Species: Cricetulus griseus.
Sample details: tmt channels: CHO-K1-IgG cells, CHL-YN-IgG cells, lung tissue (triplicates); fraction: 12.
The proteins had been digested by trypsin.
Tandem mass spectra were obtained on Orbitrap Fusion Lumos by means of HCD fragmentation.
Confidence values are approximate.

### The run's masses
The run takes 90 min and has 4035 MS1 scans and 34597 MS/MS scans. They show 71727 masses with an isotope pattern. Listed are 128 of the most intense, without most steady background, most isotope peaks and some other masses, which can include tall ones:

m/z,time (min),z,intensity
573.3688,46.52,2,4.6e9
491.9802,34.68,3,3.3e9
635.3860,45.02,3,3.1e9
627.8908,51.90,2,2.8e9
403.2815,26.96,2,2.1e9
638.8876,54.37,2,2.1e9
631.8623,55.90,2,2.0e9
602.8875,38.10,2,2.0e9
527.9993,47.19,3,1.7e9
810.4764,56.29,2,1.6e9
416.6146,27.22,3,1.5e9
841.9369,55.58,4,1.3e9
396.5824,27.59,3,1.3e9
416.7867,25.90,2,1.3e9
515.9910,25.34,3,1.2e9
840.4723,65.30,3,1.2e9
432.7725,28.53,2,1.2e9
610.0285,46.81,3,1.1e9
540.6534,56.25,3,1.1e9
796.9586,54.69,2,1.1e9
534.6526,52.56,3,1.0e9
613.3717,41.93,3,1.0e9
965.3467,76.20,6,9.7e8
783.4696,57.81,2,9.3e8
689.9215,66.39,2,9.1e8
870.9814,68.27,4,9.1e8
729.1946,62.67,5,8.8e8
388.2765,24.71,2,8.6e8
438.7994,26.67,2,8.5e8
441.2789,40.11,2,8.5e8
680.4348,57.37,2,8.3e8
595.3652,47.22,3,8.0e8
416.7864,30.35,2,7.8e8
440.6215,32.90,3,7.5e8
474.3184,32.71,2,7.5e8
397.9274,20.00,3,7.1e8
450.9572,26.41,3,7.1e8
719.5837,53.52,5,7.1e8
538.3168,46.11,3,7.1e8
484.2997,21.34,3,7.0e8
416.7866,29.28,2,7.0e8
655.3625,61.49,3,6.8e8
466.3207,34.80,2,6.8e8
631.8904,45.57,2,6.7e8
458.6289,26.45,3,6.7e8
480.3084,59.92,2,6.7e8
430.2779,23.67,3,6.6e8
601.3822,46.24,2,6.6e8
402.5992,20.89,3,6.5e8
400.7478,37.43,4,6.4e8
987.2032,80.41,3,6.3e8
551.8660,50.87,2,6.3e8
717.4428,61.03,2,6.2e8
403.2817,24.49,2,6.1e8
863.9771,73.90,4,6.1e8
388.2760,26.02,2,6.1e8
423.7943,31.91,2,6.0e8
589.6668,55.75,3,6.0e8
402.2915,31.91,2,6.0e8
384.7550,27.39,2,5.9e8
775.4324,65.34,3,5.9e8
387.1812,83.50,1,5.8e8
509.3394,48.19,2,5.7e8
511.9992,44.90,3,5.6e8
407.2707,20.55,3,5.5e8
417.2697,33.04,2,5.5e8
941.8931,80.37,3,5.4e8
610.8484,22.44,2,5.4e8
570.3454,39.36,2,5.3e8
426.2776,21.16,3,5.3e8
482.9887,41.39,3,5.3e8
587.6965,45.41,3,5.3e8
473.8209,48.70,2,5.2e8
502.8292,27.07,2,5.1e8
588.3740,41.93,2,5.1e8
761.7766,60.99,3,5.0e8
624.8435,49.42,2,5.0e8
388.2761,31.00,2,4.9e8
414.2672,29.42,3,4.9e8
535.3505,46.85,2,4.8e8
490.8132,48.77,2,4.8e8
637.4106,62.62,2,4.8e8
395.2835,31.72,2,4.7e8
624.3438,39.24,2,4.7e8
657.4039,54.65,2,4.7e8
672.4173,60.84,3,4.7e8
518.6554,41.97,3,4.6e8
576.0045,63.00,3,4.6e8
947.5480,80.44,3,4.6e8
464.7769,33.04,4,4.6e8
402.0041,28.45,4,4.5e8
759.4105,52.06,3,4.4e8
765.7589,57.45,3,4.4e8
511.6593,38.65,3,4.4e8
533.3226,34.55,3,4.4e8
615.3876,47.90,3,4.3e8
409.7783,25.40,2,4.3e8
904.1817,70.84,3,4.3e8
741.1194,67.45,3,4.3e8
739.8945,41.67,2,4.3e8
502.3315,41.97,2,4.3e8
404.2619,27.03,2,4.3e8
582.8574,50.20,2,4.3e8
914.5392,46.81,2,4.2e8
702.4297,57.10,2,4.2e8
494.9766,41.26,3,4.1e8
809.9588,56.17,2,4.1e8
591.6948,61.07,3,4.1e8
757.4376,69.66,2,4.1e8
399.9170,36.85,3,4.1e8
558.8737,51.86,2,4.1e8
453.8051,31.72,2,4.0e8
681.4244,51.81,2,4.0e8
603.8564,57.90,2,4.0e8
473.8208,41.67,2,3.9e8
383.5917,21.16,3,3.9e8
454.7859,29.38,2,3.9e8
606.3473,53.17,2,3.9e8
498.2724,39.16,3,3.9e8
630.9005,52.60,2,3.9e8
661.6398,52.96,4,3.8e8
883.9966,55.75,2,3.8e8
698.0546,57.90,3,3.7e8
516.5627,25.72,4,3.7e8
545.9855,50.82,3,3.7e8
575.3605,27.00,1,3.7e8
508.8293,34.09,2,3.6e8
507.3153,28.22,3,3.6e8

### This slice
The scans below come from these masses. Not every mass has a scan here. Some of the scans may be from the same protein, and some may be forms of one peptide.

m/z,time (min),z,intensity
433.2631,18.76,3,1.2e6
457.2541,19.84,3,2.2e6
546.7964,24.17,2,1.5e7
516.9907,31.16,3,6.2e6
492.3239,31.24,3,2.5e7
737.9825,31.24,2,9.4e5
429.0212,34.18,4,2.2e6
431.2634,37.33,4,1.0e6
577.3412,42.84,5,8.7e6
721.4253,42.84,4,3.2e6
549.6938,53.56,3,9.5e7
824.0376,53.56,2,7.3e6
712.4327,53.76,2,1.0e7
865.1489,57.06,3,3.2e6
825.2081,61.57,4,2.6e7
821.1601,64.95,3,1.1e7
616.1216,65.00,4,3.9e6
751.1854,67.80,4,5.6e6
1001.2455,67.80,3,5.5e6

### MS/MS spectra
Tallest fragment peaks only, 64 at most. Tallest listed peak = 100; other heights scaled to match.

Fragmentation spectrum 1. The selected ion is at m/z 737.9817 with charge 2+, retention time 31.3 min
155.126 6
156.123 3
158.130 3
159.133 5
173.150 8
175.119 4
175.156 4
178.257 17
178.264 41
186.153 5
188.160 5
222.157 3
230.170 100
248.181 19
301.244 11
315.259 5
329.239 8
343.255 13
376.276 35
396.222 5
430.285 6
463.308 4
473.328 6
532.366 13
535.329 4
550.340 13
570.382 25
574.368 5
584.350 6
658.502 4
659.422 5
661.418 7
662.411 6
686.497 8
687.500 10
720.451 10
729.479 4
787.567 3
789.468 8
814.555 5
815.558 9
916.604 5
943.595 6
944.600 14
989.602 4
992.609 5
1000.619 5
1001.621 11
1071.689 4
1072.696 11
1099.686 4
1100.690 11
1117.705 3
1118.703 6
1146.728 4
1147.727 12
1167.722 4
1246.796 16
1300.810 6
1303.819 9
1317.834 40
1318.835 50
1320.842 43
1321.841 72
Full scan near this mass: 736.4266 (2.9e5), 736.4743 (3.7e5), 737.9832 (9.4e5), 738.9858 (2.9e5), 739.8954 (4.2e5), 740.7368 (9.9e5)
Possible identities:
* [TMT6plex]-VK[TMT6plex]QEGVK[TMT6plex], almost certain, 99%
Protein: Apoptosis-inducing factor 1, mitochondrial (H671_xg19977, A0A061HZ30)
Annotation:
155.126 6 ?
156.123 3 ?
158.130 3 ?
159.133 5 ?
173.150 8 ?
175.119 4 ?
175.156 4 ?
178.257 17 ?
178.264 41 ?
186.153 5 ?
188.160 5 ?
222.157 3 ?
230.170 100 whole tag
248.181 19 ?
301.244 11 a1
315.259 5 ?
329.239 8 b1
343.255 13 ?
376.276 35 y1
396.222 5 ?
430.285 6 ?
463.308 4 ?
473.328 6 ?
532.366 13 y3
535.329 4 ?
550.340 13 ?
570.382 25 ?
574.368 5 ?
584.350 6 ?
658.502 4 a2
659.422 5 ?
661.418 7 ?
662.411 6 ?
686.497 8 b2
687.500 10 ?
720.451 10 ?
729.479 4 ?
787.567 3 ?
789.468 8 y5
814.555 5 b3
815.558 9 ?
916.604 5 ?
943.595 6 b4
944.600 14 ?
989.602 4 ?
992.609 5 ?
1000.619 5 b5
1001.621 11 ?
1071.689 4 a6
1072.696 11 ?
1099.686 4 b6
1100.690 11 ?
1117.705 3 ?
1118.703 6 ?
1146.728 4 y6
1147.727 12 ?
1167.722 4 ?
1246.796 16 ?
1300.810 6 ?
1303.819 9 ?
1317.834 40 ?
1318.835 50 ?
1320.842 43 ?
1321.841 72 ?

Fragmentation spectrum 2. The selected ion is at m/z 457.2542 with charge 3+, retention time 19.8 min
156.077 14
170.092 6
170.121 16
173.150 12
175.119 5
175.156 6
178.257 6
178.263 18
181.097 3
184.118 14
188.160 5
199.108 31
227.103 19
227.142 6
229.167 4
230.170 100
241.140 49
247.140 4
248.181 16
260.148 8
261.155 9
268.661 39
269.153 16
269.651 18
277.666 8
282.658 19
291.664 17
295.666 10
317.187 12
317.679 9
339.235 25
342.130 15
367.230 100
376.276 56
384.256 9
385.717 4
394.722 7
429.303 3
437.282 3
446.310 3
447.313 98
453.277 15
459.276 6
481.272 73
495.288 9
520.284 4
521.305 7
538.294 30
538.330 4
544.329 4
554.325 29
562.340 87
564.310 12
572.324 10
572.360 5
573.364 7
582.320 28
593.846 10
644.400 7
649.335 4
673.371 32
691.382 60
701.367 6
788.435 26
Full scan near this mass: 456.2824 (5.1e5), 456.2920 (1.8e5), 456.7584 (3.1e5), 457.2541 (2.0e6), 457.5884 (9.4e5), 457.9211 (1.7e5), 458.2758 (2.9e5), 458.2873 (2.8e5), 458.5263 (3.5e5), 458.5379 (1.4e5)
Possible identities:
* [TMT6plex]-HNTPEDAK[TMT6plex], almost certain, 99%
Protein: Dolichyl-diphosphooligosaccharide--protein glycosyltransferase subunit STT3A (Stt3a, A0A9J7JKB1)
Annotation:
156.077 14 ?
170.092 6 ?
170.121 16 ?
173.150 12 ?
175.119 5 ?
175.156 6 ?
178.257 6 ?
178.263 18 ?
181.097 3 int. TP-H2O
184.118 14 b1²⁺
188.160 5 ?
199.108 31 int. TP
227.103 19 int. PE
227.142 6 ?
229.167 4 ?
230.170 100 whole tag
241.140 49 b2²⁺
247.140 4 ?
248.181 16 ?
260.148 8 ?
261.155 9 ?
268.661 39 ?
269.153 16 ?
269.651 18 ?
277.666 8 ?
282.658 19 b3-H2O²⁺
291.664 17 b3²⁺
295.666 10 ?
317.187 12 ?
317.679 9 ?
339.235 25 a1
342.130 15 int. PED
367.230 100 b1
376.276 56 y1
384.256 9 ?
385.717 4 y5-H2O²⁺
394.722 7 y5²⁺
429.303 3 y2-H2O
437.282 3 ?
446.310 3 ?
447.313 98 y2
453.277 15 a2
459.276 6 ?
481.272 73 b2
495.288 9 ?
520.284 4 ?
521.305 7 ?
538.294 30 ?
538.330 4 ?
544.329 4 y3-H2O
554.325 29 a3
562.340 87 y3
564.310 12 b3-H2O
572.324 10 ?
572.360 5 ?
573.364 7 ?
582.320 28 b3
593.846 10 ?
644.400 7 ?
649.335 4 ?
673.371 32 y4-H2O
691.382 60 y4
701.367 6 ?
788.435 26 y5

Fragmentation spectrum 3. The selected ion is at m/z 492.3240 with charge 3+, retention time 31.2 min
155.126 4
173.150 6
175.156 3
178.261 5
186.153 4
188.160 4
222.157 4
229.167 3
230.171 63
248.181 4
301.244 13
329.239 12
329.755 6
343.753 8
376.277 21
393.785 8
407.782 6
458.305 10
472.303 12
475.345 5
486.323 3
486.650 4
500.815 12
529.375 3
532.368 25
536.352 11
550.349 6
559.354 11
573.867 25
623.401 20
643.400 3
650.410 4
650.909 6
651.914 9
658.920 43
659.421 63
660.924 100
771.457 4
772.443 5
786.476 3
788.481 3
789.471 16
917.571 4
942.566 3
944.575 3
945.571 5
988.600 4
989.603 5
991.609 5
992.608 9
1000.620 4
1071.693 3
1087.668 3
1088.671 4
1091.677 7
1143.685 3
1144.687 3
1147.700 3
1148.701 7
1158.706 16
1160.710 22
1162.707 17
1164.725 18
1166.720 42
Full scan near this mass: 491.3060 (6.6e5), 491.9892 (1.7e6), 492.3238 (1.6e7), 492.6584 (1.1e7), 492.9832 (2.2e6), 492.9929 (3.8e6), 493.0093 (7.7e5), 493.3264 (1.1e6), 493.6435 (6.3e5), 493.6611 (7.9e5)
Same neutral mass as scan 1, at another charge and at about the same time. Recurring here: that scan's b1, b5, y1, y3 and y5.
Possible identities:
* [TMT6plex]-VK[TMT6plex]QEGVK[TMT6plex], almost certain, 99%
Protein: Apoptosis-inducing factor 1, mitochondrial (H671_xg19977, A0A061HZ30)
Annotation:
155.126 4 ?
173.150 6 ?
175.156 3 ?
178.261 5 ?
186.153 4 ?
188.160 4 ?
222.157 4 ?
229.167 3 ?
230.171 63 whole tag
248.181 4 ?
301.244 13 a1
329.239 12 b1
329.755 6 ?
343.753 8 b2²⁺
376.277 21 y1
393.785 8 ?
407.782 6 b3²⁺
458.305 10 ?
472.303 12 b4²⁺
475.345 5 y2
486.323 3 precursor-H2O³⁺
486.650 4 precursor-NH3³⁺
500.815 12 b5²⁺
529.375 3 ?
532.368 25 y3
536.352 11 ?
550.349 6 b6²⁺
559.354 11 ?
573.867 25 y6²⁺
623.401 20 ?
643.400 3 y4-H2O
650.410 4 ?
650.909 6 ?
651.914 9 ?
658.920 43 ?
659.421 63 ?
660.924 100 ?
771.457 4 y5-H2O
772.443 5 y5-NH3
786.476 3 ?
788.481 3 ?
789.471 16 y5
917.571 4 ?
942.566 3 ?
944.575 3 ?
945.571 5 ?
988.600 4 ?
989.603 5 ?
991.609 5 ?
992.608 9 ?
1000.620 4 b5
1071.693 3 ?
1087.668 3 ?
1088.671 4 ?
1091.677 7 ?
1143.685 3 ?
1144.687 3 ?
1147.700 3 ?
1148.701 7 ?
1158.706 16 ?
1160.710 22 ?
1162.707 17 ?
1164.725 18 ?
1166.720 42 ?

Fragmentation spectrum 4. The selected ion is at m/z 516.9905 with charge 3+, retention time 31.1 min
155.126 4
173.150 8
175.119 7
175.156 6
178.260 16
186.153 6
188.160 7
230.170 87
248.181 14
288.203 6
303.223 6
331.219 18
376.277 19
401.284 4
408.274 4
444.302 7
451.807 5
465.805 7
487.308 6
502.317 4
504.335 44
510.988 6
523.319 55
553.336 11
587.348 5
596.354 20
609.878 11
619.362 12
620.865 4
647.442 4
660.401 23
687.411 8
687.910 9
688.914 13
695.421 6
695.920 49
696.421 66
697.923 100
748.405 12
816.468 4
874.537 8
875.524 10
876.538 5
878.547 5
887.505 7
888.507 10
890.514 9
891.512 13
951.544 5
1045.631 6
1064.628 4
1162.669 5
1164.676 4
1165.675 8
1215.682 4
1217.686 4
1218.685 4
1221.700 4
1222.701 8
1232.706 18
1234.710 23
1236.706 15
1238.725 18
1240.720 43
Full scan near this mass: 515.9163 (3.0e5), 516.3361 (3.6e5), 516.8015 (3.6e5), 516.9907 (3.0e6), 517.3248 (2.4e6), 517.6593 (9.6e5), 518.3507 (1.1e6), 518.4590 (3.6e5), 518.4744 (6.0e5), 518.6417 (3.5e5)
Possible identities:
* [TMT6plex]-TIK[TMT6plex]EDQK[TMT6plex], almost certain, 99%
Protein: Apoptosis-inducing factor 1, mitochondrial (H671_xg19977, A0A061HZ30)
Annotation:
155.126 4 ?
173.150 8 ?
175.119 7 ?
175.156 6 ?
178.260 16 ?
186.153 6 ?
188.160 7 ?
230.170 87 whole tag
248.181 14 ?
288.203 6 ?
303.223 6 a1
331.219 18 b1
376.277 19 y1
401.284 4 b3²⁺
408.274 4 ?
444.302 7 b2
451.807 5 ?
465.805 7 b4²⁺
487.308 6 y2-NH3
502.317 4 ?
504.335 44 y2
510.988 6 precursor-H2O³⁺
523.319 55 b5²⁺
553.336 11 y5²⁺
587.348 5 b6²⁺
596.354 20 ?
609.878 11 y6²⁺
619.362 12 y3
620.865 4 ?
647.442 4 ?
660.401 23 ?
687.411 8 ?
687.910 9 ?
688.914 13 ?
695.421 6 ?
695.920 49 ?
696.421 66 ?
697.923 100 ?
748.405 12 y4
816.468 4 ?
874.537 8 ?
875.524 10 ?
876.538 5 ?
878.547 5 ?
887.505 7 ?
888.507 10 ?
890.514 9 ?
891.512 13 ?
951.544 5 ?
1045.631 6 b5
1064.628 4 ?
1162.669 5 ?
1164.676 4 ?
1165.675 8 ?
1215.682 4 ?
1217.686 4 ?
1218.685 4 ?
1221.700 4 ?
1222.701 8 ?
1232.706 18 ?
1234.710 23 ?
1236.706 15 ?
1238.725 18 ?
1240.720 43 ?

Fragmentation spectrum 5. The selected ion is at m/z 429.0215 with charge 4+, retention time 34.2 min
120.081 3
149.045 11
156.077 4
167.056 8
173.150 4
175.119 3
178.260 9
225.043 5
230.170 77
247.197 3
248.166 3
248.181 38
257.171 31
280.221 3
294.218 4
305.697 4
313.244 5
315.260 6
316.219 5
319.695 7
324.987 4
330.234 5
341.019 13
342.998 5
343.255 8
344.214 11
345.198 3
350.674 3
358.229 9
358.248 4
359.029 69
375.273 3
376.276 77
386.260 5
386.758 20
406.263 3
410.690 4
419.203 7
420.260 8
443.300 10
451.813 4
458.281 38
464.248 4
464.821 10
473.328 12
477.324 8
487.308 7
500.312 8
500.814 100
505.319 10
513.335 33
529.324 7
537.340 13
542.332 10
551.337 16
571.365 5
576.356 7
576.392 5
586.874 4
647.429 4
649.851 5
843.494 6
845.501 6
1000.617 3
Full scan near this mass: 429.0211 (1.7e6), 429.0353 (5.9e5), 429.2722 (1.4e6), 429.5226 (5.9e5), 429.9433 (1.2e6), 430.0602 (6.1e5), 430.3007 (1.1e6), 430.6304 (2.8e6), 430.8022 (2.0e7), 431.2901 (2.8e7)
Possible identities:
* [TMT6plex]-K[TMT6plex]QGLDTVHK[TMT6plex], almost certain, 99%
Protein: Kinesin light chain (H671_5g14925, A0A061I5D2)
Annotation:
120.081 3 ?
149.045 11 ?
156.077 4 ?
167.056 8 ?
173.150 4 ?
175.119 3 ?
178.260 9 ?
225.043 5 ?
230.170 77 whole tag
247.197 3 ?
248.166 3 ?
248.181 38 ?
257.171 31 y2²⁺
280.221 3 ?
294.218 4 b1²⁺
305.697 4 ?
313.244 5 ?
315.260 6 ?
316.219 5 ?
319.695 7 ?
324.987 4 ?
330.234 5 ?
341.019 13 ?
342.998 5 ?
343.255 8 ?
344.214 11 ?
345.198 3 ?
350.674 3 ?
358.229 9 ?
358.248 4 b2²⁺
359.029 69 ?
375.273 3 ?
376.276 77 y1
386.260 5 ?
386.758 20 b3²⁺
406.263 3 ?
410.690 4 ?
419.203 7 ?
420.260 8 ?
443.300 10 b4²⁺
451.813 4 ?
458.281 38 ?
464.248 4 ?
464.821 10 ?
473.328 12 ?
477.324 8 ?
487.308 7 ?
500.312 8 ?
500.814 100 b5²⁺
505.319 10 ?
513.335 33 y2
529.324 7 ?
537.340 13 ?
542.332 10 b6-H2O²⁺
551.337 16 b6²⁺
571.365 5 ?
576.356 7 ?
576.392 5 ?
586.874 4 ?
647.429 4 ?
649.851 5 ?
843.494 6 ?
845.501 6 ?
1000.617 3 b5

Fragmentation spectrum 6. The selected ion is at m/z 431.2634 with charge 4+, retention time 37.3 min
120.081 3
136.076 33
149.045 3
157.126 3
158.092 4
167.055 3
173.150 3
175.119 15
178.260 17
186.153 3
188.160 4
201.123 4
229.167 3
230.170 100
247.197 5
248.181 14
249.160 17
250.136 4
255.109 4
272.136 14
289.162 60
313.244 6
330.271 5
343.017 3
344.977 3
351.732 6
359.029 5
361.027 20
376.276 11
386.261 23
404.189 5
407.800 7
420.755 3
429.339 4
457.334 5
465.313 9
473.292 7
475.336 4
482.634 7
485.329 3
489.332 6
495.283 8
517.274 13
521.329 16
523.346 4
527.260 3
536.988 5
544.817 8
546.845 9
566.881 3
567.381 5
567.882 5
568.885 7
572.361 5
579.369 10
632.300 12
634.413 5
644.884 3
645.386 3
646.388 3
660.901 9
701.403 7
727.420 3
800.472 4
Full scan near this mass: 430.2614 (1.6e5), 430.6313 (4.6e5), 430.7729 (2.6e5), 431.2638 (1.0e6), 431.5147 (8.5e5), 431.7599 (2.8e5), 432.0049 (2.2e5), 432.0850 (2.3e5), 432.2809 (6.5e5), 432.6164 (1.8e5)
Possible identities:
* IYK[TMT6plex]VK[TMT6plex]DLDNR, almost certain, 99%
Protein: Dolichyl-diphosphooligosaccharide--protein glycosyltransferase subunit STT3A (Stt3a, A0A9J7JKB1)
Annotation:
120.081 3 ?
136.076 33 imm. Y
149.045 3 ?
157.126 3 ?
158.092 4 y1-NH3
167.055 3 ?
173.150 3 ?
175.119 15 y1
178.260 17 ?
186.153 3 ?
188.160 4 ?
201.123 4 ?
229.167 3 ?
230.170 100 whole tag
247.197 5 ?
248.181 14 ?
249.160 17 a2
250.136 4 y4-H2O²⁺
255.109 4 ?
272.136 14 y2-NH3
289.162 60 y2
313.244 6 ?
330.271 5 ?
343.017 3 ?
344.977 3 ?
351.732 6 ?
359.029 5 ?
361.027 20 ?
376.276 11 ?
386.261 23 ?
404.189 5 y3
407.800 7 ?
420.755 3 ?
429.339 4 ?
457.334 5 ?
465.313 9 ?
473.292 7 ?
475.336 4 ?
482.634 7 y8³⁺
485.329 3 ?
489.332 6 ?
495.283 8 y6²⁺
517.274 13 y4
521.329 16 ?
523.346 4 ?
527.260 3 ?
536.988 5 y9³⁺
544.817 8 y7²⁺
546.845 9 ?
566.881 3 ?
567.381 5 ?
567.882 5 ?
568.885 7 ?
572.361 5 int. VK[TMT6plex]D
579.369 10 ?
632.300 12 y5
634.413 5 b3
644.884 3 ?
645.386 3 ?
646.388 3 ?
660.901 9 ?
701.403 7 int. K[TMT6plex]DLD
727.420 3 ?
800.472 4 ?

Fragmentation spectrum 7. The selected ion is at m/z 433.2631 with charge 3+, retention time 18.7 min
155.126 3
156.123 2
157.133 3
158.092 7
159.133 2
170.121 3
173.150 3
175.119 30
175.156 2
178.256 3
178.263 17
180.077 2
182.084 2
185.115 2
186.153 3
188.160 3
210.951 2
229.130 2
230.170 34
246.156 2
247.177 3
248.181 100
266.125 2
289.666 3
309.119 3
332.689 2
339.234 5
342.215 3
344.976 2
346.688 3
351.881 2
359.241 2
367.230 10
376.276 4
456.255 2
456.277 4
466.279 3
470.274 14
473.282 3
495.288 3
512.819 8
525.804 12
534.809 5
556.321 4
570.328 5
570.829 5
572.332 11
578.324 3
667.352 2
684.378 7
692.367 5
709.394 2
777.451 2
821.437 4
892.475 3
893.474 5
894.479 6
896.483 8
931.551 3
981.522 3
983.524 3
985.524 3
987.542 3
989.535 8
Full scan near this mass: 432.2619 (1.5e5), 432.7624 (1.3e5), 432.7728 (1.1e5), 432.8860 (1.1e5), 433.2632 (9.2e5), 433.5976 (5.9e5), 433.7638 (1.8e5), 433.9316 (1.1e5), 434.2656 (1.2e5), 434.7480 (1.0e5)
Possible identities: unknown

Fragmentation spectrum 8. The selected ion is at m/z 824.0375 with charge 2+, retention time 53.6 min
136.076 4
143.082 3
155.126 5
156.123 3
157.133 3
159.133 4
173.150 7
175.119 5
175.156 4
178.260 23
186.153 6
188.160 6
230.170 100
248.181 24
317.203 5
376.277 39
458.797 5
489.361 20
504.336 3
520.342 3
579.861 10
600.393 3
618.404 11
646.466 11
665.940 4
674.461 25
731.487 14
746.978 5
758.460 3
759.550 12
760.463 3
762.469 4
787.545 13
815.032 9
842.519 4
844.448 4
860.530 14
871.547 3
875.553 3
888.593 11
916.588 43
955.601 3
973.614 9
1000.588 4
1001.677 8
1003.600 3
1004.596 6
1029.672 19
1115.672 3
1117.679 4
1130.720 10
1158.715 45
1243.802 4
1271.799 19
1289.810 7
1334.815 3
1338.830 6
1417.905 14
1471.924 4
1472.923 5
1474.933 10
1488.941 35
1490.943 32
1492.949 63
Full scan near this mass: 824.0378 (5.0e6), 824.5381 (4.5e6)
Possible identities:
* [TMT6plex]-SK[TMT6plex]IEIEIK[TMT6plex], almost certain, 99%
Protein: Calcyclin-binding protein (Cacybp, A0A8C2MRA1)
Annotation:
136.076 4 ?
143.082 3 ?
155.126 5 ?
156.123 3 ?
157.133 3 ?
159.133 4 ?
173.150 7 ?
175.119 5 ?
175.156 4 ?
178.260 23 ?
186.153 6 ?
188.160 6 ?
230.170 100 whole tag
248.181 24 ?
317.203 5 b1
376.277 39 y1
458.797 5 b4²⁺
489.361 20 y2
504.336 3 ?
520.342 3 ?
579.861 10 b6²⁺
600.393 3 y3-H2O
618.404 11 y3
646.466 11 a2
665.940 4 y7²⁺
674.461 25 b2
731.487 14 y4
746.978 5 ?
758.460 3 ?
759.550 12 a3
760.463 3 ?
762.469 4 ?
787.545 13 b3
815.032 9 precursor-H2O²⁺
842.519 4 y5-H2O
844.448 4 ?
860.530 14 y5
871.547 3 ?
875.553 3 ?
888.593 11 a4
916.588 43 b4
955.601 3 y6-H2O
973.614 9 y6
1000.588 4 ?
1001.677 8 a5
1003.600 3 ?
1004.596 6 ?
1029.672 19 b5
1115.672 3 ?
1117.679 4 ?
1130.720 10 a6
1158.715 45 b6
1243.802 4 a7
1271.799 19 b7
1289.810 7 ?
1334.815 3 ?
1338.830 6 ?
1417.905 14 ?
1471.924 4 ?
1472.923 5 ?
1474.933 10 ?
1488.941 35 ?
1490.943 32 ?
1492.949 63 ?

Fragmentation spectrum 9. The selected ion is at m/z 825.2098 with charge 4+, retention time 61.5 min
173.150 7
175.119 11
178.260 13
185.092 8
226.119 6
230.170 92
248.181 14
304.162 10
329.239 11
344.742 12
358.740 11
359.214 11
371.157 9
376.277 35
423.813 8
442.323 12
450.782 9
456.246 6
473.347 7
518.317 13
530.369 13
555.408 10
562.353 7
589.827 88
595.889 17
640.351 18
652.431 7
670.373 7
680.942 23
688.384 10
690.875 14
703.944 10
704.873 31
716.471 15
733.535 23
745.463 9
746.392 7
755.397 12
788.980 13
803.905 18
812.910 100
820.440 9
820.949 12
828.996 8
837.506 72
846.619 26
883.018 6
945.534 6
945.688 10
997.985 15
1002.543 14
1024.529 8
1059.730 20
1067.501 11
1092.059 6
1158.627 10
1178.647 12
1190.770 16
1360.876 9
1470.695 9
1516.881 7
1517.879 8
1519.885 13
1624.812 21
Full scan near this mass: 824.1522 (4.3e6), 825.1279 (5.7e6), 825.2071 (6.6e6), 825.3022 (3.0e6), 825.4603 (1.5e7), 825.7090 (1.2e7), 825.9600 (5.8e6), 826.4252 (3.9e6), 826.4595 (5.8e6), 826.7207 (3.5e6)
Possible identities:
* [TMT6plex]-EK[TMT6plex]PSYDTETDPSEGLMNVLK[TMT6plex]K[TMT6plex], almost certain, 99%
Protein: Calcyclin-binding protein (Cacybp, A0A8C2MRA1)
Annotation:
173.150 7 ?
175.119 11 ?
178.260 13 ?
185.092 8 int. PS
226.119 6 ?
230.170 92 whole tag
248.181 14 ?
304.162 10 ?
329.239 11 ?
344.742 12 ?
358.740 11 b2²⁺
359.214 11 b1
371.157 9 int. PSEG
376.277 35 y1
423.813 8 y3²⁺
442.323 12 ?
450.782 9 b4²⁺
456.246 6 ?
473.347 7 y4²⁺
518.317 13 ?
530.369 13 y5²⁺
555.408 10 ?
562.353 7 ?
589.827 88 b6²⁺
595.889 17 y6²⁺
640.351 18 b7²⁺
652.431 7 y7²⁺
670.373 7 ?
680.942 23 y8²⁺
688.384 10 ?
690.875 14 ?
703.944 10 ?
704.873 31 b8²⁺
716.471 15 b2
733.535 23 y2
745.463 9 y9²⁺
746.392 7 b9-H2O²⁺
755.397 12 b9²⁺
788.980 13 y10²⁺
803.905 18 b10-H2O²⁺
812.910 100 b10²⁺
820.440 9 ?
820.949 12 precursor-NH3⁴⁺
828.996 8 y11-NH3²⁺
837.506 72 y11²⁺
846.619 26 y3
883.018 6 ?
945.534 6 ?
945.688 10 y4
997.985 15 b14²⁺
1002.543 14 ?
1024.529 8 ?
1059.730 20 y5
1067.501 11 ?
1092.059 6 ?
1158.627 10 ?
1178.647 12 b6
1190.770 16 y6
1360.876 9 y8
1470.695 9 ?
1516.881 7 ?
1517.879 8 ?
1519.885 13 ?
1624.812 21 b10

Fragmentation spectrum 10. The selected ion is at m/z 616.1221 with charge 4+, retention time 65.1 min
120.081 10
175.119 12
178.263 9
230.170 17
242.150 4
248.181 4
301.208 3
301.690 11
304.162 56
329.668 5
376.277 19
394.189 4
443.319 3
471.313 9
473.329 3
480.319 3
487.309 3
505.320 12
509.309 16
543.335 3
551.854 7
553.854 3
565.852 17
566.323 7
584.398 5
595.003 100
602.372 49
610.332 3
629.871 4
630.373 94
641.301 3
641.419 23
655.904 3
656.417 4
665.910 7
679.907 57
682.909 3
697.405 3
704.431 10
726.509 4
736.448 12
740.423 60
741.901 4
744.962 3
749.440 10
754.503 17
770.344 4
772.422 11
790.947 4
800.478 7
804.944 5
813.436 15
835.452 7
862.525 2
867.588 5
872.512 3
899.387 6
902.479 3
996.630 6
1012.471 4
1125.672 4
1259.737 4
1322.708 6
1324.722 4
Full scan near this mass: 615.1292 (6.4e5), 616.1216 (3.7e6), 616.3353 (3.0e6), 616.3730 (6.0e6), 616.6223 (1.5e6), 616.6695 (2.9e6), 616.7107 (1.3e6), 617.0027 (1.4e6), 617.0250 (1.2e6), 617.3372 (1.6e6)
Possible identities:
* [TMT6plex]-K[TMT6plex]SQASGIEVIQLFPEK[TMT6plex], almost certain, 99%
Protein: Apoptosis-inducing factor 1, mitochondrial (H671_xg19977, A0A061HZ30)
Annotation:
120.081 10 imm. F
175.119 12 ?
178.263 9 ?
230.170 17 whole tag
242.150 4 ?
248.181 4 ?
301.208 3 ?
301.690 11 y3²⁺
304.162 56 ?
329.668 5 ?
376.277 19 y1
394.189 4 ?
443.319 3 ?
471.313 9 ?
473.329 3 ?
480.319 3 ?
487.309 3 y2-H2O
505.320 12 y2
509.309 16 b6²⁺
543.335 3 y7-H2O²⁺
551.854 7 ?
553.854 3 ?
565.852 17 b7²⁺
566.323 7 ?
584.398 5 ?
595.003 100 ?
602.372 49 y3
610.332 3 ?
629.871 4 ?
630.373 94 b8²⁺
641.301 3 ?
641.419 23 ?
655.904 3 ?
656.417 4 ?
665.910 7 ?
679.907 57 b9²⁺
682.909 3 ?
697.405 3 ?
704.431 10 ?
726.509 4 ?
736.448 12 b10²⁺
740.423 60 ?
741.901 4 ?
744.962 3 ?
749.440 10 y4
754.503 17 ?
770.344 4 ?
772.422 11 ?
790.947 4 ?
800.478 7 b11²⁺
804.944 5 ?
813.436 15 ?
835.452 7 ?
862.525 2 y5
867.588 5 ?
872.512 3 ?
899.387 6 ?
902.479 3 ?
996.630 6 ?
1012.471 4 ?
1125.672 4 ?
1259.737 4 b8
1322.708 6 ?
1324.722 4 ?

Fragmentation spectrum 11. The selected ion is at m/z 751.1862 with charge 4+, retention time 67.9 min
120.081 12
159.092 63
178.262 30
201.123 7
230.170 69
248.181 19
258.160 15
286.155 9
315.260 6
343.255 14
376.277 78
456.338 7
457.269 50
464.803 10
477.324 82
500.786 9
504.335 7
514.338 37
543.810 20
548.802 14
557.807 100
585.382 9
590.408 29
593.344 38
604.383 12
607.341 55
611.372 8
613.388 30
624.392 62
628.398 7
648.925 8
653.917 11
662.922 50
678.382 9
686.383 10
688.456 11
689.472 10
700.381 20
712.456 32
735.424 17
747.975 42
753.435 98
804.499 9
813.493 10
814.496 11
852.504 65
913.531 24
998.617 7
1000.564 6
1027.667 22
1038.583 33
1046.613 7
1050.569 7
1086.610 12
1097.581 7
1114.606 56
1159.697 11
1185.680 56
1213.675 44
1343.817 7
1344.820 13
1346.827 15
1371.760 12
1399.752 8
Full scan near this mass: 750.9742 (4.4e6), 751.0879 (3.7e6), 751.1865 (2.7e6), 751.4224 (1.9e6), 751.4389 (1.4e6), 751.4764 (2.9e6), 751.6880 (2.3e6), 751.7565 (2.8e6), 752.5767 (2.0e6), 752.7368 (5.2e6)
Possible identities:
* [TMT6plex]-K[TMT6plex]QNVVPTVVAVGSDVDMDVLTK[TMT6plex], almost certain, 99%
Protein: Collagen alpha-2(VI) chain (Col6a2, A0A8C2LE95)
Annotation:
120.081 12 ?
159.092 63 ?
178.262 30 ?
201.123 7 ?
230.170 69 whole tag
248.181 19 ?
258.160 15 ?
286.155 9 ?
315.260 6 ?
343.255 14 ?
376.277 78 y1
456.338 7 ?
457.269 50 ?
464.803 10 b4²⁺
477.324 82 y2
500.786 9 ?
504.335 7 ?
514.338 37 b5²⁺
543.810 20 ?
548.802 14 ?
557.807 100 ?
585.382 9 ?
590.408 29 y3
593.344 38 ?
604.383 12 b7-H2O²⁺
607.341 55 ?
611.372 8 ?
613.388 30 b7²⁺
624.392 62 ?
628.398 7 ?
648.925 8 ?
653.917 11 b8-H2O²⁺
662.922 50 b8²⁺
678.382 9 ?
686.383 10 ?
688.456 11 ?
689.472 10 y4
700.381 20 ?
712.456 32 b9²⁺
735.424 17 ?
747.975 42 b10²⁺
753.435 98 ?
804.499 9 y5
813.493 10 ?
814.496 11 ?
852.504 65 ?
913.531 24 ?
998.617 7 ?
1000.564 6 ?
1027.667 22 b5
1038.583 33 ?
1046.613 7 ?
1050.569 7 y7
1086.610 12 ?
1097.581 7 ?
1114.606 56 ?
1159.697 11 ?
1185.680 56 ?
1213.675 44 ?
1343.817 7 ?
1344.820 13 ?
1346.827 15 ?
1371.760 12 ?
1399.752 8 ?

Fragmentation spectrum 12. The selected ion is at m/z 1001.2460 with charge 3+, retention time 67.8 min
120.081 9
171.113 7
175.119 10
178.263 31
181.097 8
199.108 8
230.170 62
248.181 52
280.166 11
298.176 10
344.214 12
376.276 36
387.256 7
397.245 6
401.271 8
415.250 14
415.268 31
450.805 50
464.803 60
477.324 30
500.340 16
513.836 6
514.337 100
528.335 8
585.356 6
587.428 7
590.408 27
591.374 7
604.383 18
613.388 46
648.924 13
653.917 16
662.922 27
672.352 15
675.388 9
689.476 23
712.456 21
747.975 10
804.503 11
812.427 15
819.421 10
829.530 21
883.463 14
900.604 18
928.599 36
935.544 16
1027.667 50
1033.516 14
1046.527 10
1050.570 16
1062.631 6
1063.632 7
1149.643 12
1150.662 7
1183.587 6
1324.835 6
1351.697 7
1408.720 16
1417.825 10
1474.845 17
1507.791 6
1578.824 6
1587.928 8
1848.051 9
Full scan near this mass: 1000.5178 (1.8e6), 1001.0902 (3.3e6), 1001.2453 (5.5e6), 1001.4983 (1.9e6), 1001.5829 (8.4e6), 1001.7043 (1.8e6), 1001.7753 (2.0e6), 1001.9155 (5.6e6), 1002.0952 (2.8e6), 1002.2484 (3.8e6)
Same neutral mass as scan 11, in a different charge state and at about the same time. The peaks in common include that scan's b9²⁺, b10²⁺, y1, y2, y3, y4, y5 and y7.
Possible identities:
* [TMT6plex]-K[TMT6plex]QNVVPTVVAVGSDVDMDVLTK[TMT6plex], almost certain, 99%
Protein: Collagen alpha-2(VI) chain (Col6a2, A0A8C2LE95)
Annotation:
120.081 9 ?
171.113 7 int. VA
175.119 10 ?
178.263 31 ?
181.097 8 int. PT-H2O
199.108 8 int. PT
230.170 62 whole tag
248.181 52 ?
280.166 11 int. VPT-H2O
298.176 10 int. VPT
344.214 12 ?
376.276 36 y1
387.256 7 ?
397.245 6 int. VVPT
401.271 8 ?
415.250 14 ?
415.268 31 b3²⁺
450.805 50 ?
464.803 60 b4²⁺
477.324 30 y2
500.340 16 ?
513.836 6 ?
514.337 100 b5²⁺
528.335 8 ?
585.356 6 ?
587.428 7 b1
590.408 27 y3
591.374 7 ?
604.383 18 b7-H2O²⁺
613.388 46 b7²⁺
648.924 13 ?
653.917 16 b8-H2O²⁺
662.922 27 b8²⁺
672.352 15 ?
675.388 9 ?
689.476 23 y4
712.456 21 b9²⁺
747.975 10 b10²⁺
804.503 11 y5
812.427 15 ?
819.421 10 ?
829.530 21 b3
883.463 14 ?
900.604 18 a4
928.599 36 b4
935.544 16 y6
1027.667 50 b5
1033.516 14 ?
1046.527 10 ?
1050.570 16 y7
1062.631 6 ?
1063.632 7 ?
1149.643 12 y8
1150.662 7 ?
1183.587 6 ?
1324.835 6 b8
1351.697 7 y10
1408.720 16 y11
1417.825 10 ?
1474.845 17 ?
1507.791 6 y12
1578.824 6 y13
1587.928 8 ?
1848.051 9 ?

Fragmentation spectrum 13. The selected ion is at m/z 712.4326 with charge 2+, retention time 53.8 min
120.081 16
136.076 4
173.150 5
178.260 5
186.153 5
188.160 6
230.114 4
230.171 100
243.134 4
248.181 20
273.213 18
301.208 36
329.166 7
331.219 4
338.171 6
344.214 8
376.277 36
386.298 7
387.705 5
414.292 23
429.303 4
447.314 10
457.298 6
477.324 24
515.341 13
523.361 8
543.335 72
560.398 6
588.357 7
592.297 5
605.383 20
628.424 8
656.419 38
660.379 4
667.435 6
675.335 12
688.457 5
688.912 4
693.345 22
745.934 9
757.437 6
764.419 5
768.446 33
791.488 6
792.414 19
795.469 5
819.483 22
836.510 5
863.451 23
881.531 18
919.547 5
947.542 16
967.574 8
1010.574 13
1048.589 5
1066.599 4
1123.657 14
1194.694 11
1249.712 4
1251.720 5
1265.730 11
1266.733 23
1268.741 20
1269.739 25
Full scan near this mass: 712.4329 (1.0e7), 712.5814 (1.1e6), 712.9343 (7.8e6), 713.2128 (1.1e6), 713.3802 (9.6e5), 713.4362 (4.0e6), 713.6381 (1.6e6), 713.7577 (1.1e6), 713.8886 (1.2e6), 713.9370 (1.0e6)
Possible identities:
* [TMT6plex]-ALEIYQTK[TMT6plex], almost certain, 99%
Protein: Kinesin light chain (H671_5g14925, A0A061I5D2)
Annotation:
120.081 16 ?
136.076 4 imm. Y
173.150 5 ?
178.260 5 ?
186.153 5 ?
188.160 6 ?
230.114 4 int. QT
230.171 100 whole tag
243.134 4 int. LE
248.181 20 ?
273.213 18 a1
301.208 36 b1
329.166 7 ?
331.219 4 ?
338.171 6 ?
344.214 8 ?
376.277 36 y1
386.298 7 a2
387.705 5 ?
414.292 23 b2
429.303 4 ?
447.314 10 ?
457.298 6 ?
477.324 24 y2
515.341 13 a3
523.361 8 ?
543.335 72 b3
560.398 6 ?
588.357 7 y3-NH3
592.297 5 ?
605.383 20 y3
628.424 8 a4
656.419 38 b4
660.379 4 ?
667.435 6 ?
675.335 12 ?
688.457 5 ?
688.912 4 ?
693.345 22 ?
745.934 9 ?
757.437 6 ?
764.419 5 ?
768.446 33 y4
791.488 6 a5
792.414 19 ?
795.469 5 ?
819.483 22 b5
836.510 5 ?
863.451 23 ?
881.531 18 y5
919.547 5 a6
947.542 16 b6
967.574 8 ?
1010.574 13 y6
1048.589 5 b7
1066.599 4 ?
1123.657 14 y7
1194.694 11 ?
1249.712 4 ?
1251.720 5 ?
1265.730 11 ?
1266.733 23 ?
1268.741 20 ?
1269.739 25 ?

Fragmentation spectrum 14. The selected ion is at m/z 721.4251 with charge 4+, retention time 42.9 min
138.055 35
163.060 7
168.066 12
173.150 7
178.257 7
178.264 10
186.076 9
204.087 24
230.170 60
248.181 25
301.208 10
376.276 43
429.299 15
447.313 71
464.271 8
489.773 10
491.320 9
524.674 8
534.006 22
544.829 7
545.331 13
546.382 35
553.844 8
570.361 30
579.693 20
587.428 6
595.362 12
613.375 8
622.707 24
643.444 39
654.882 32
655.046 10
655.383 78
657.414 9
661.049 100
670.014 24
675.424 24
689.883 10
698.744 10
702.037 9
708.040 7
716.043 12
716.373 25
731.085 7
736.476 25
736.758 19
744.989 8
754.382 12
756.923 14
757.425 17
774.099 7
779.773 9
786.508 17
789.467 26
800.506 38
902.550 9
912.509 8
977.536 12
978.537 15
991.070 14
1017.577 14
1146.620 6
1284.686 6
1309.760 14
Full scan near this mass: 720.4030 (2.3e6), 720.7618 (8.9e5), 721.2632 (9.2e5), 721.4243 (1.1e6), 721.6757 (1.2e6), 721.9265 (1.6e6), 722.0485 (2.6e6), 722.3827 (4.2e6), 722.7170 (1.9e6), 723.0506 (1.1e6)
Possible identities:
* [TMT6plex]-K[TMT6plex]IIK[TMT6plex]DGEQHEDLNEVAK[TMT6plex], almost certain, 99%
Protein: Apoptosis-inducing factor 1, mitochondrial (H671_xg19977, A0A061HZ30)
Annotation:
138.055 35 ?
163.060 7 ?
168.066 12 ?
173.150 7 ?
178.257 7 ?
178.264 10 ?
186.076 9 ?
204.087 24 ?
230.170 60 whole tag
248.181 25 ?
301.208 10 ?
376.276 43 y1
429.299 15 b5³⁺
447.313 71 y2
464.271 8 ?
489.773 10 ?
491.320 9 b7³⁺
524.674 8 ?
534.006 22 b8³⁺
544.829 7 ?
545.331 13 ?
546.382 35 y3
553.844 8 ?
570.361 30 ?
579.693 20 b9³⁺
587.428 6 b1
595.362 12 ?
613.375 8 ?
622.707 24 b10³⁺
643.444 39 b5²⁺
654.882 32 ?
655.046 10 ?
655.383 78 ?
657.414 9 y4-H2O
661.049 100 b11³⁺
670.014 24 ?
675.424 24 y4
689.883 10 ?
698.744 10 b12³⁺
702.037 9 ?
708.040 7 ?
716.043 12 ?
716.373 25 ?
731.085 7 ?
736.476 25 b7²⁺
736.758 19 b13³⁺
744.989 8 ?
754.382 12 ?
756.923 14 ?
757.425 17 ?
774.099 7 ?
779.773 9 b14³⁺
786.508 17 ?
789.467 26 y5
800.506 38 b8²⁺
902.550 9 y6
912.509 8 ?
977.536 12 ?
978.537 15 ?
991.070 14 b11²⁺
1017.577 14 y7
1146.620 6 y8
1284.686 6 ?
1309.760 14 ?

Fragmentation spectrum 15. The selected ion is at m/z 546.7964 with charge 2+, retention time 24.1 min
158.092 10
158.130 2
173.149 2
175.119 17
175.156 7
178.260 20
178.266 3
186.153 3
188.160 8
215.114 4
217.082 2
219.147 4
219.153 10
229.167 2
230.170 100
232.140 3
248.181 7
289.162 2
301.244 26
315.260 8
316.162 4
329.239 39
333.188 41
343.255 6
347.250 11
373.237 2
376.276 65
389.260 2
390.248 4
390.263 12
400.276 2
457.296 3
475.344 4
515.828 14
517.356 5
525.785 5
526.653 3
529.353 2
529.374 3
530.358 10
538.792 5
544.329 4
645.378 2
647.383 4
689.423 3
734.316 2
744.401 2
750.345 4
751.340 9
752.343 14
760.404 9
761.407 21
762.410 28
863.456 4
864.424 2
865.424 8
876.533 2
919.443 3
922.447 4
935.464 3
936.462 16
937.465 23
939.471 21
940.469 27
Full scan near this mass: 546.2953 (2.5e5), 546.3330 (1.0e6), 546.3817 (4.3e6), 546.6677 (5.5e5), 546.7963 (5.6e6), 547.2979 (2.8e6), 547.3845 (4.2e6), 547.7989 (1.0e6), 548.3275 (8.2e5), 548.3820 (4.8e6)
Possible identities:
* [TMT6plex]-IGGSTDTGR, almost certain, 99%
Protein: Dolichyl-diphosphooligosaccharide--protein glycosyltransferase subunit STT3A (Stt3a, A0A9J7JKB1)
Annotation:
158.092 10 y1-NH3
158.130 2 ?
173.149 2 ?
175.119 17 y1
175.156 7 ?
178.260 20 ?
178.266 3 ?
186.153 3 ?
188.160 8 ?
215.114 4 y2-NH3
217.082 2 ?
219.147 4 ?
219.153 10 ?
229.167 2 ?
230.170 100 whole tag
232.140 3 y2
248.181 7 ?
289.162 2 ?
301.244 26 ?
315.260 8 a1
316.162 4 y3-NH3
329.239 39 ?
333.188 41 y3
343.255 6 b1
347.250 11 ?
373.237 2 ?
376.276 65 ?
389.260 2 ?
390.248 4 ?
390.263 12 ?
400.276 2 b2
457.296 3 b3
475.344 4 ?
515.828 14 ?
517.356 5 ?
525.785 5 ?
526.653 3 ?
529.353 2 ?
529.374 3 ?
530.358 10 ?
538.792 5 ?
544.329 4 b4
645.378 2 b5
647.383 4 ?
689.423 3 ?
734.316 2 ?
744.401 2 ?
750.345 4 y8
751.340 9 ?
752.343 14 ?
760.404 9 b6
761.407 21 ?
762.410 28 ?
863.456 4 ?
864.424 2 ?
865.424 8 ?
876.533 2 ?
919.443 3 ?
922.447 4 ?
935.464 3 ?
936.462 16 ?
937.465 23 ?
939.471 21 ?
940.469 27 ?

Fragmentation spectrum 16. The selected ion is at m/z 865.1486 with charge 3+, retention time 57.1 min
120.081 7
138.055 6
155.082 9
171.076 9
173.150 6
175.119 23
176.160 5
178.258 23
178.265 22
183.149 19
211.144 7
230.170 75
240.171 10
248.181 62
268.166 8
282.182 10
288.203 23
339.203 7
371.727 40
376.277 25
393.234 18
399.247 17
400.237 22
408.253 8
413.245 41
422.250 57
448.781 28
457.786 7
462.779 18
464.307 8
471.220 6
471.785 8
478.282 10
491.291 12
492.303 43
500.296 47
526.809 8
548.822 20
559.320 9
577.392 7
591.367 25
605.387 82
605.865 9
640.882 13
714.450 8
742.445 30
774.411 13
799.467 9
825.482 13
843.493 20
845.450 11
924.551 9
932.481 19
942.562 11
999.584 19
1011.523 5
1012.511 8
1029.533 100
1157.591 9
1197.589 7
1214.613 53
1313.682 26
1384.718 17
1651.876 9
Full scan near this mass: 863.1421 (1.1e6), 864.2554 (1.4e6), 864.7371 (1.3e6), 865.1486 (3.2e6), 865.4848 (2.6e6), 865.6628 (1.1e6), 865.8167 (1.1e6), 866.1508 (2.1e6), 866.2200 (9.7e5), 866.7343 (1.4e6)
Possible identities:
* [TMT6plex]-YVIHTVGPIAVGQPSASQAAELR, almost certain, 99%
Protein: ADP-ribose glycohydrolase MACROD1 isoform X3 (Macrod1, A0A9J7JJY7)
Annotation:
120.081 7 ?
138.055 6 ?
155.082 9 int. GP
171.076 9 ?
173.150 6 ?
175.119 23 y1
176.160 5 ?
178.258 23 ?
178.265 22 ?
183.149 19 int. PI-CO
211.144 7 int. PI
230.170 75 whole tag
240.171 10 ?
248.181 62 ?
268.166 8 int. GPI
282.182 10 int. PIA
288.203 23 y2
339.203 7 int. GPIA
371.727 40 b4²⁺
376.277 25 ?
393.234 18 b1
399.247 17 ?
400.237 22 ?
408.253 8 ?
413.245 41 b5-H2O²⁺
422.250 57 b5²⁺
448.781 28 ?
457.786 7 ?
462.779 18 b6-H2O²⁺
464.307 8 a2
471.220 6 int. PSASQ
471.785 8 b6²⁺
478.282 10 ?
491.291 12 b7-H2O²⁺
492.303 43 b2
500.296 47 b7²⁺
526.809 8 ?
548.822 20 b8²⁺
559.320 9 y5
577.392 7 a3
591.367 25 ?
605.387 82 b3
605.865 9 ?
640.882 13 b10²⁺
714.450 8 a4
742.445 30 b4
774.411 13 y7
799.467 9 ?
825.482 13 b5-H2O
843.493 20 b5
845.450 11 y8
924.551 9 b6-H2O
932.481 19 y9
942.562 11 b6
999.584 19 b7
1011.523 5 y10-H2O
1012.511 8 y10-NH3
1029.533 100 y10
1157.591 9 y11
1197.589 7 y12-NH3
1214.613 53 y12
1313.682 26 y13
1384.718 17 y14
1651.876 9 y17

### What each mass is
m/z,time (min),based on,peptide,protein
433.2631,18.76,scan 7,unassigned,-
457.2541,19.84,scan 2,[TMT6plex]-HNTPEDAK[TMT6plex],Stt3a
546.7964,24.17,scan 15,[TMT6plex]-IGGSTDTGR,Stt3a
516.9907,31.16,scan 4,[TMT6plex]-TIK[TMT6plex]EDQK[TMT6plex],"Apoptosis-inducing factor 1, mitochondrial (A0A061HZ30)"
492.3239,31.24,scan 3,[TMT6plex]-VK[TMT6plex]QEGVK[TMT6plex],"Apoptosis-inducing factor 1, mitochondrial (A0A061HZ30)"
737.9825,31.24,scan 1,[TMT6plex]-VK[TMT6plex]QEGVK[TMT6plex],"Apoptosis-inducing factor 1, mitochondrial (A0A061HZ30)"
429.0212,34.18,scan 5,[TMT6plex]-K[TMT6plex]QGLDTVHK[TMT6plex],Kinesin light chain (A0A061I5D2)
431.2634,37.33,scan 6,IYK[TMT6plex]VK[TMT6plex]DLDNR,Stt3a
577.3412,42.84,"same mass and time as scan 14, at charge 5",[TMT6plex]-K[TMT6plex]IIK[TMT6plex]DGEQHEDLNEVAK[TMT6plex],"Apoptosis-inducing factor 1, mitochondrial (A0A061HZ30)"
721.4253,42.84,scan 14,[TMT6plex]-K[TMT6plex]IIK[TMT6plex]DGEQHEDLNEVAK[TMT6plex],"Apoptosis-inducing factor 1, mitochondrial (A0A061HZ30)"
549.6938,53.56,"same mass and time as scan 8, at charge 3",[TMT6plex]-SK[TMT6plex]IEIEIK[TMT6plex],Cacybp
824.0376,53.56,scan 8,[TMT6plex]-SK[TMT6plex]IEIEIK[TMT6plex],Cacybp
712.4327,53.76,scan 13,[TMT6plex]-ALEIYQTK[TMT6plex],Kinesin light chain (A0A061I5D2)
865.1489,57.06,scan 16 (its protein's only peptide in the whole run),[TMT6plex]-YVIHTVGPIAVGQPSASQAAELR,Macrod1 (rests on one peptide)
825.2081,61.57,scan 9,[TMT6plex]-EK[TMT6plex]PSYDTETDPSEGLMNVLK[TMT6plex]K[TMT6plex],Cacybp
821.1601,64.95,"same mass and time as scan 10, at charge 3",[TMT6plex]-K[TMT6plex]SQASGIEVIQLFPEK[TMT6plex],"Apoptosis-inducing factor 1, mitochondrial (A0A061HZ30)"
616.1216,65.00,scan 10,[TMT6plex]-K[TMT6plex]SQASGIEVIQLFPEK[TMT6plex],"Apoptosis-inducing factor 1, mitochondrial (A0A061HZ30)"
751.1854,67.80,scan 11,[TMT6plex]-K[TMT6plex]QNVVPTVVAVGSDVDMDVLTK[TMT6plex],Col6a2
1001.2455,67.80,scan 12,[TMT6plex]-K[TMT6plex]QNVVPTVVAVGSDVDMDVLTK[TMT6plex],Col6a2

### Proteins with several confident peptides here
- Scans 1, 3, 4, 10 and 14: 4 peptides of Apoptosis-inducing factor 1, mitochondrial (H671_xg19977, A0A061HZ30). These scans cover residues 107-113, 342-357, 376-382 and 610-626 of its 633 residues.
- Scans 2, 6 and 15: 3 peptides of Dolichyl-diphosphooligosaccharide--protein glycosyltransferase subunit STT3A (Stt3a, A0A9J7JKB1). These scans cover residues 562-569, 650-658 and 739-748 of its 753 residues.
- Scans 5 and 13: 2 peptides of Kinesin light chain (H671_5g14925, A0A061I5D2). These scans cover residues 355-362 and 485-493 of its 623 residues.
- Scans 8 and 9: 2 peptides of Calcyclin-binding protein (Cacybp, A0A8C2MRA1). These scans cover residues 36-43 and 178-198 of its 229 residues.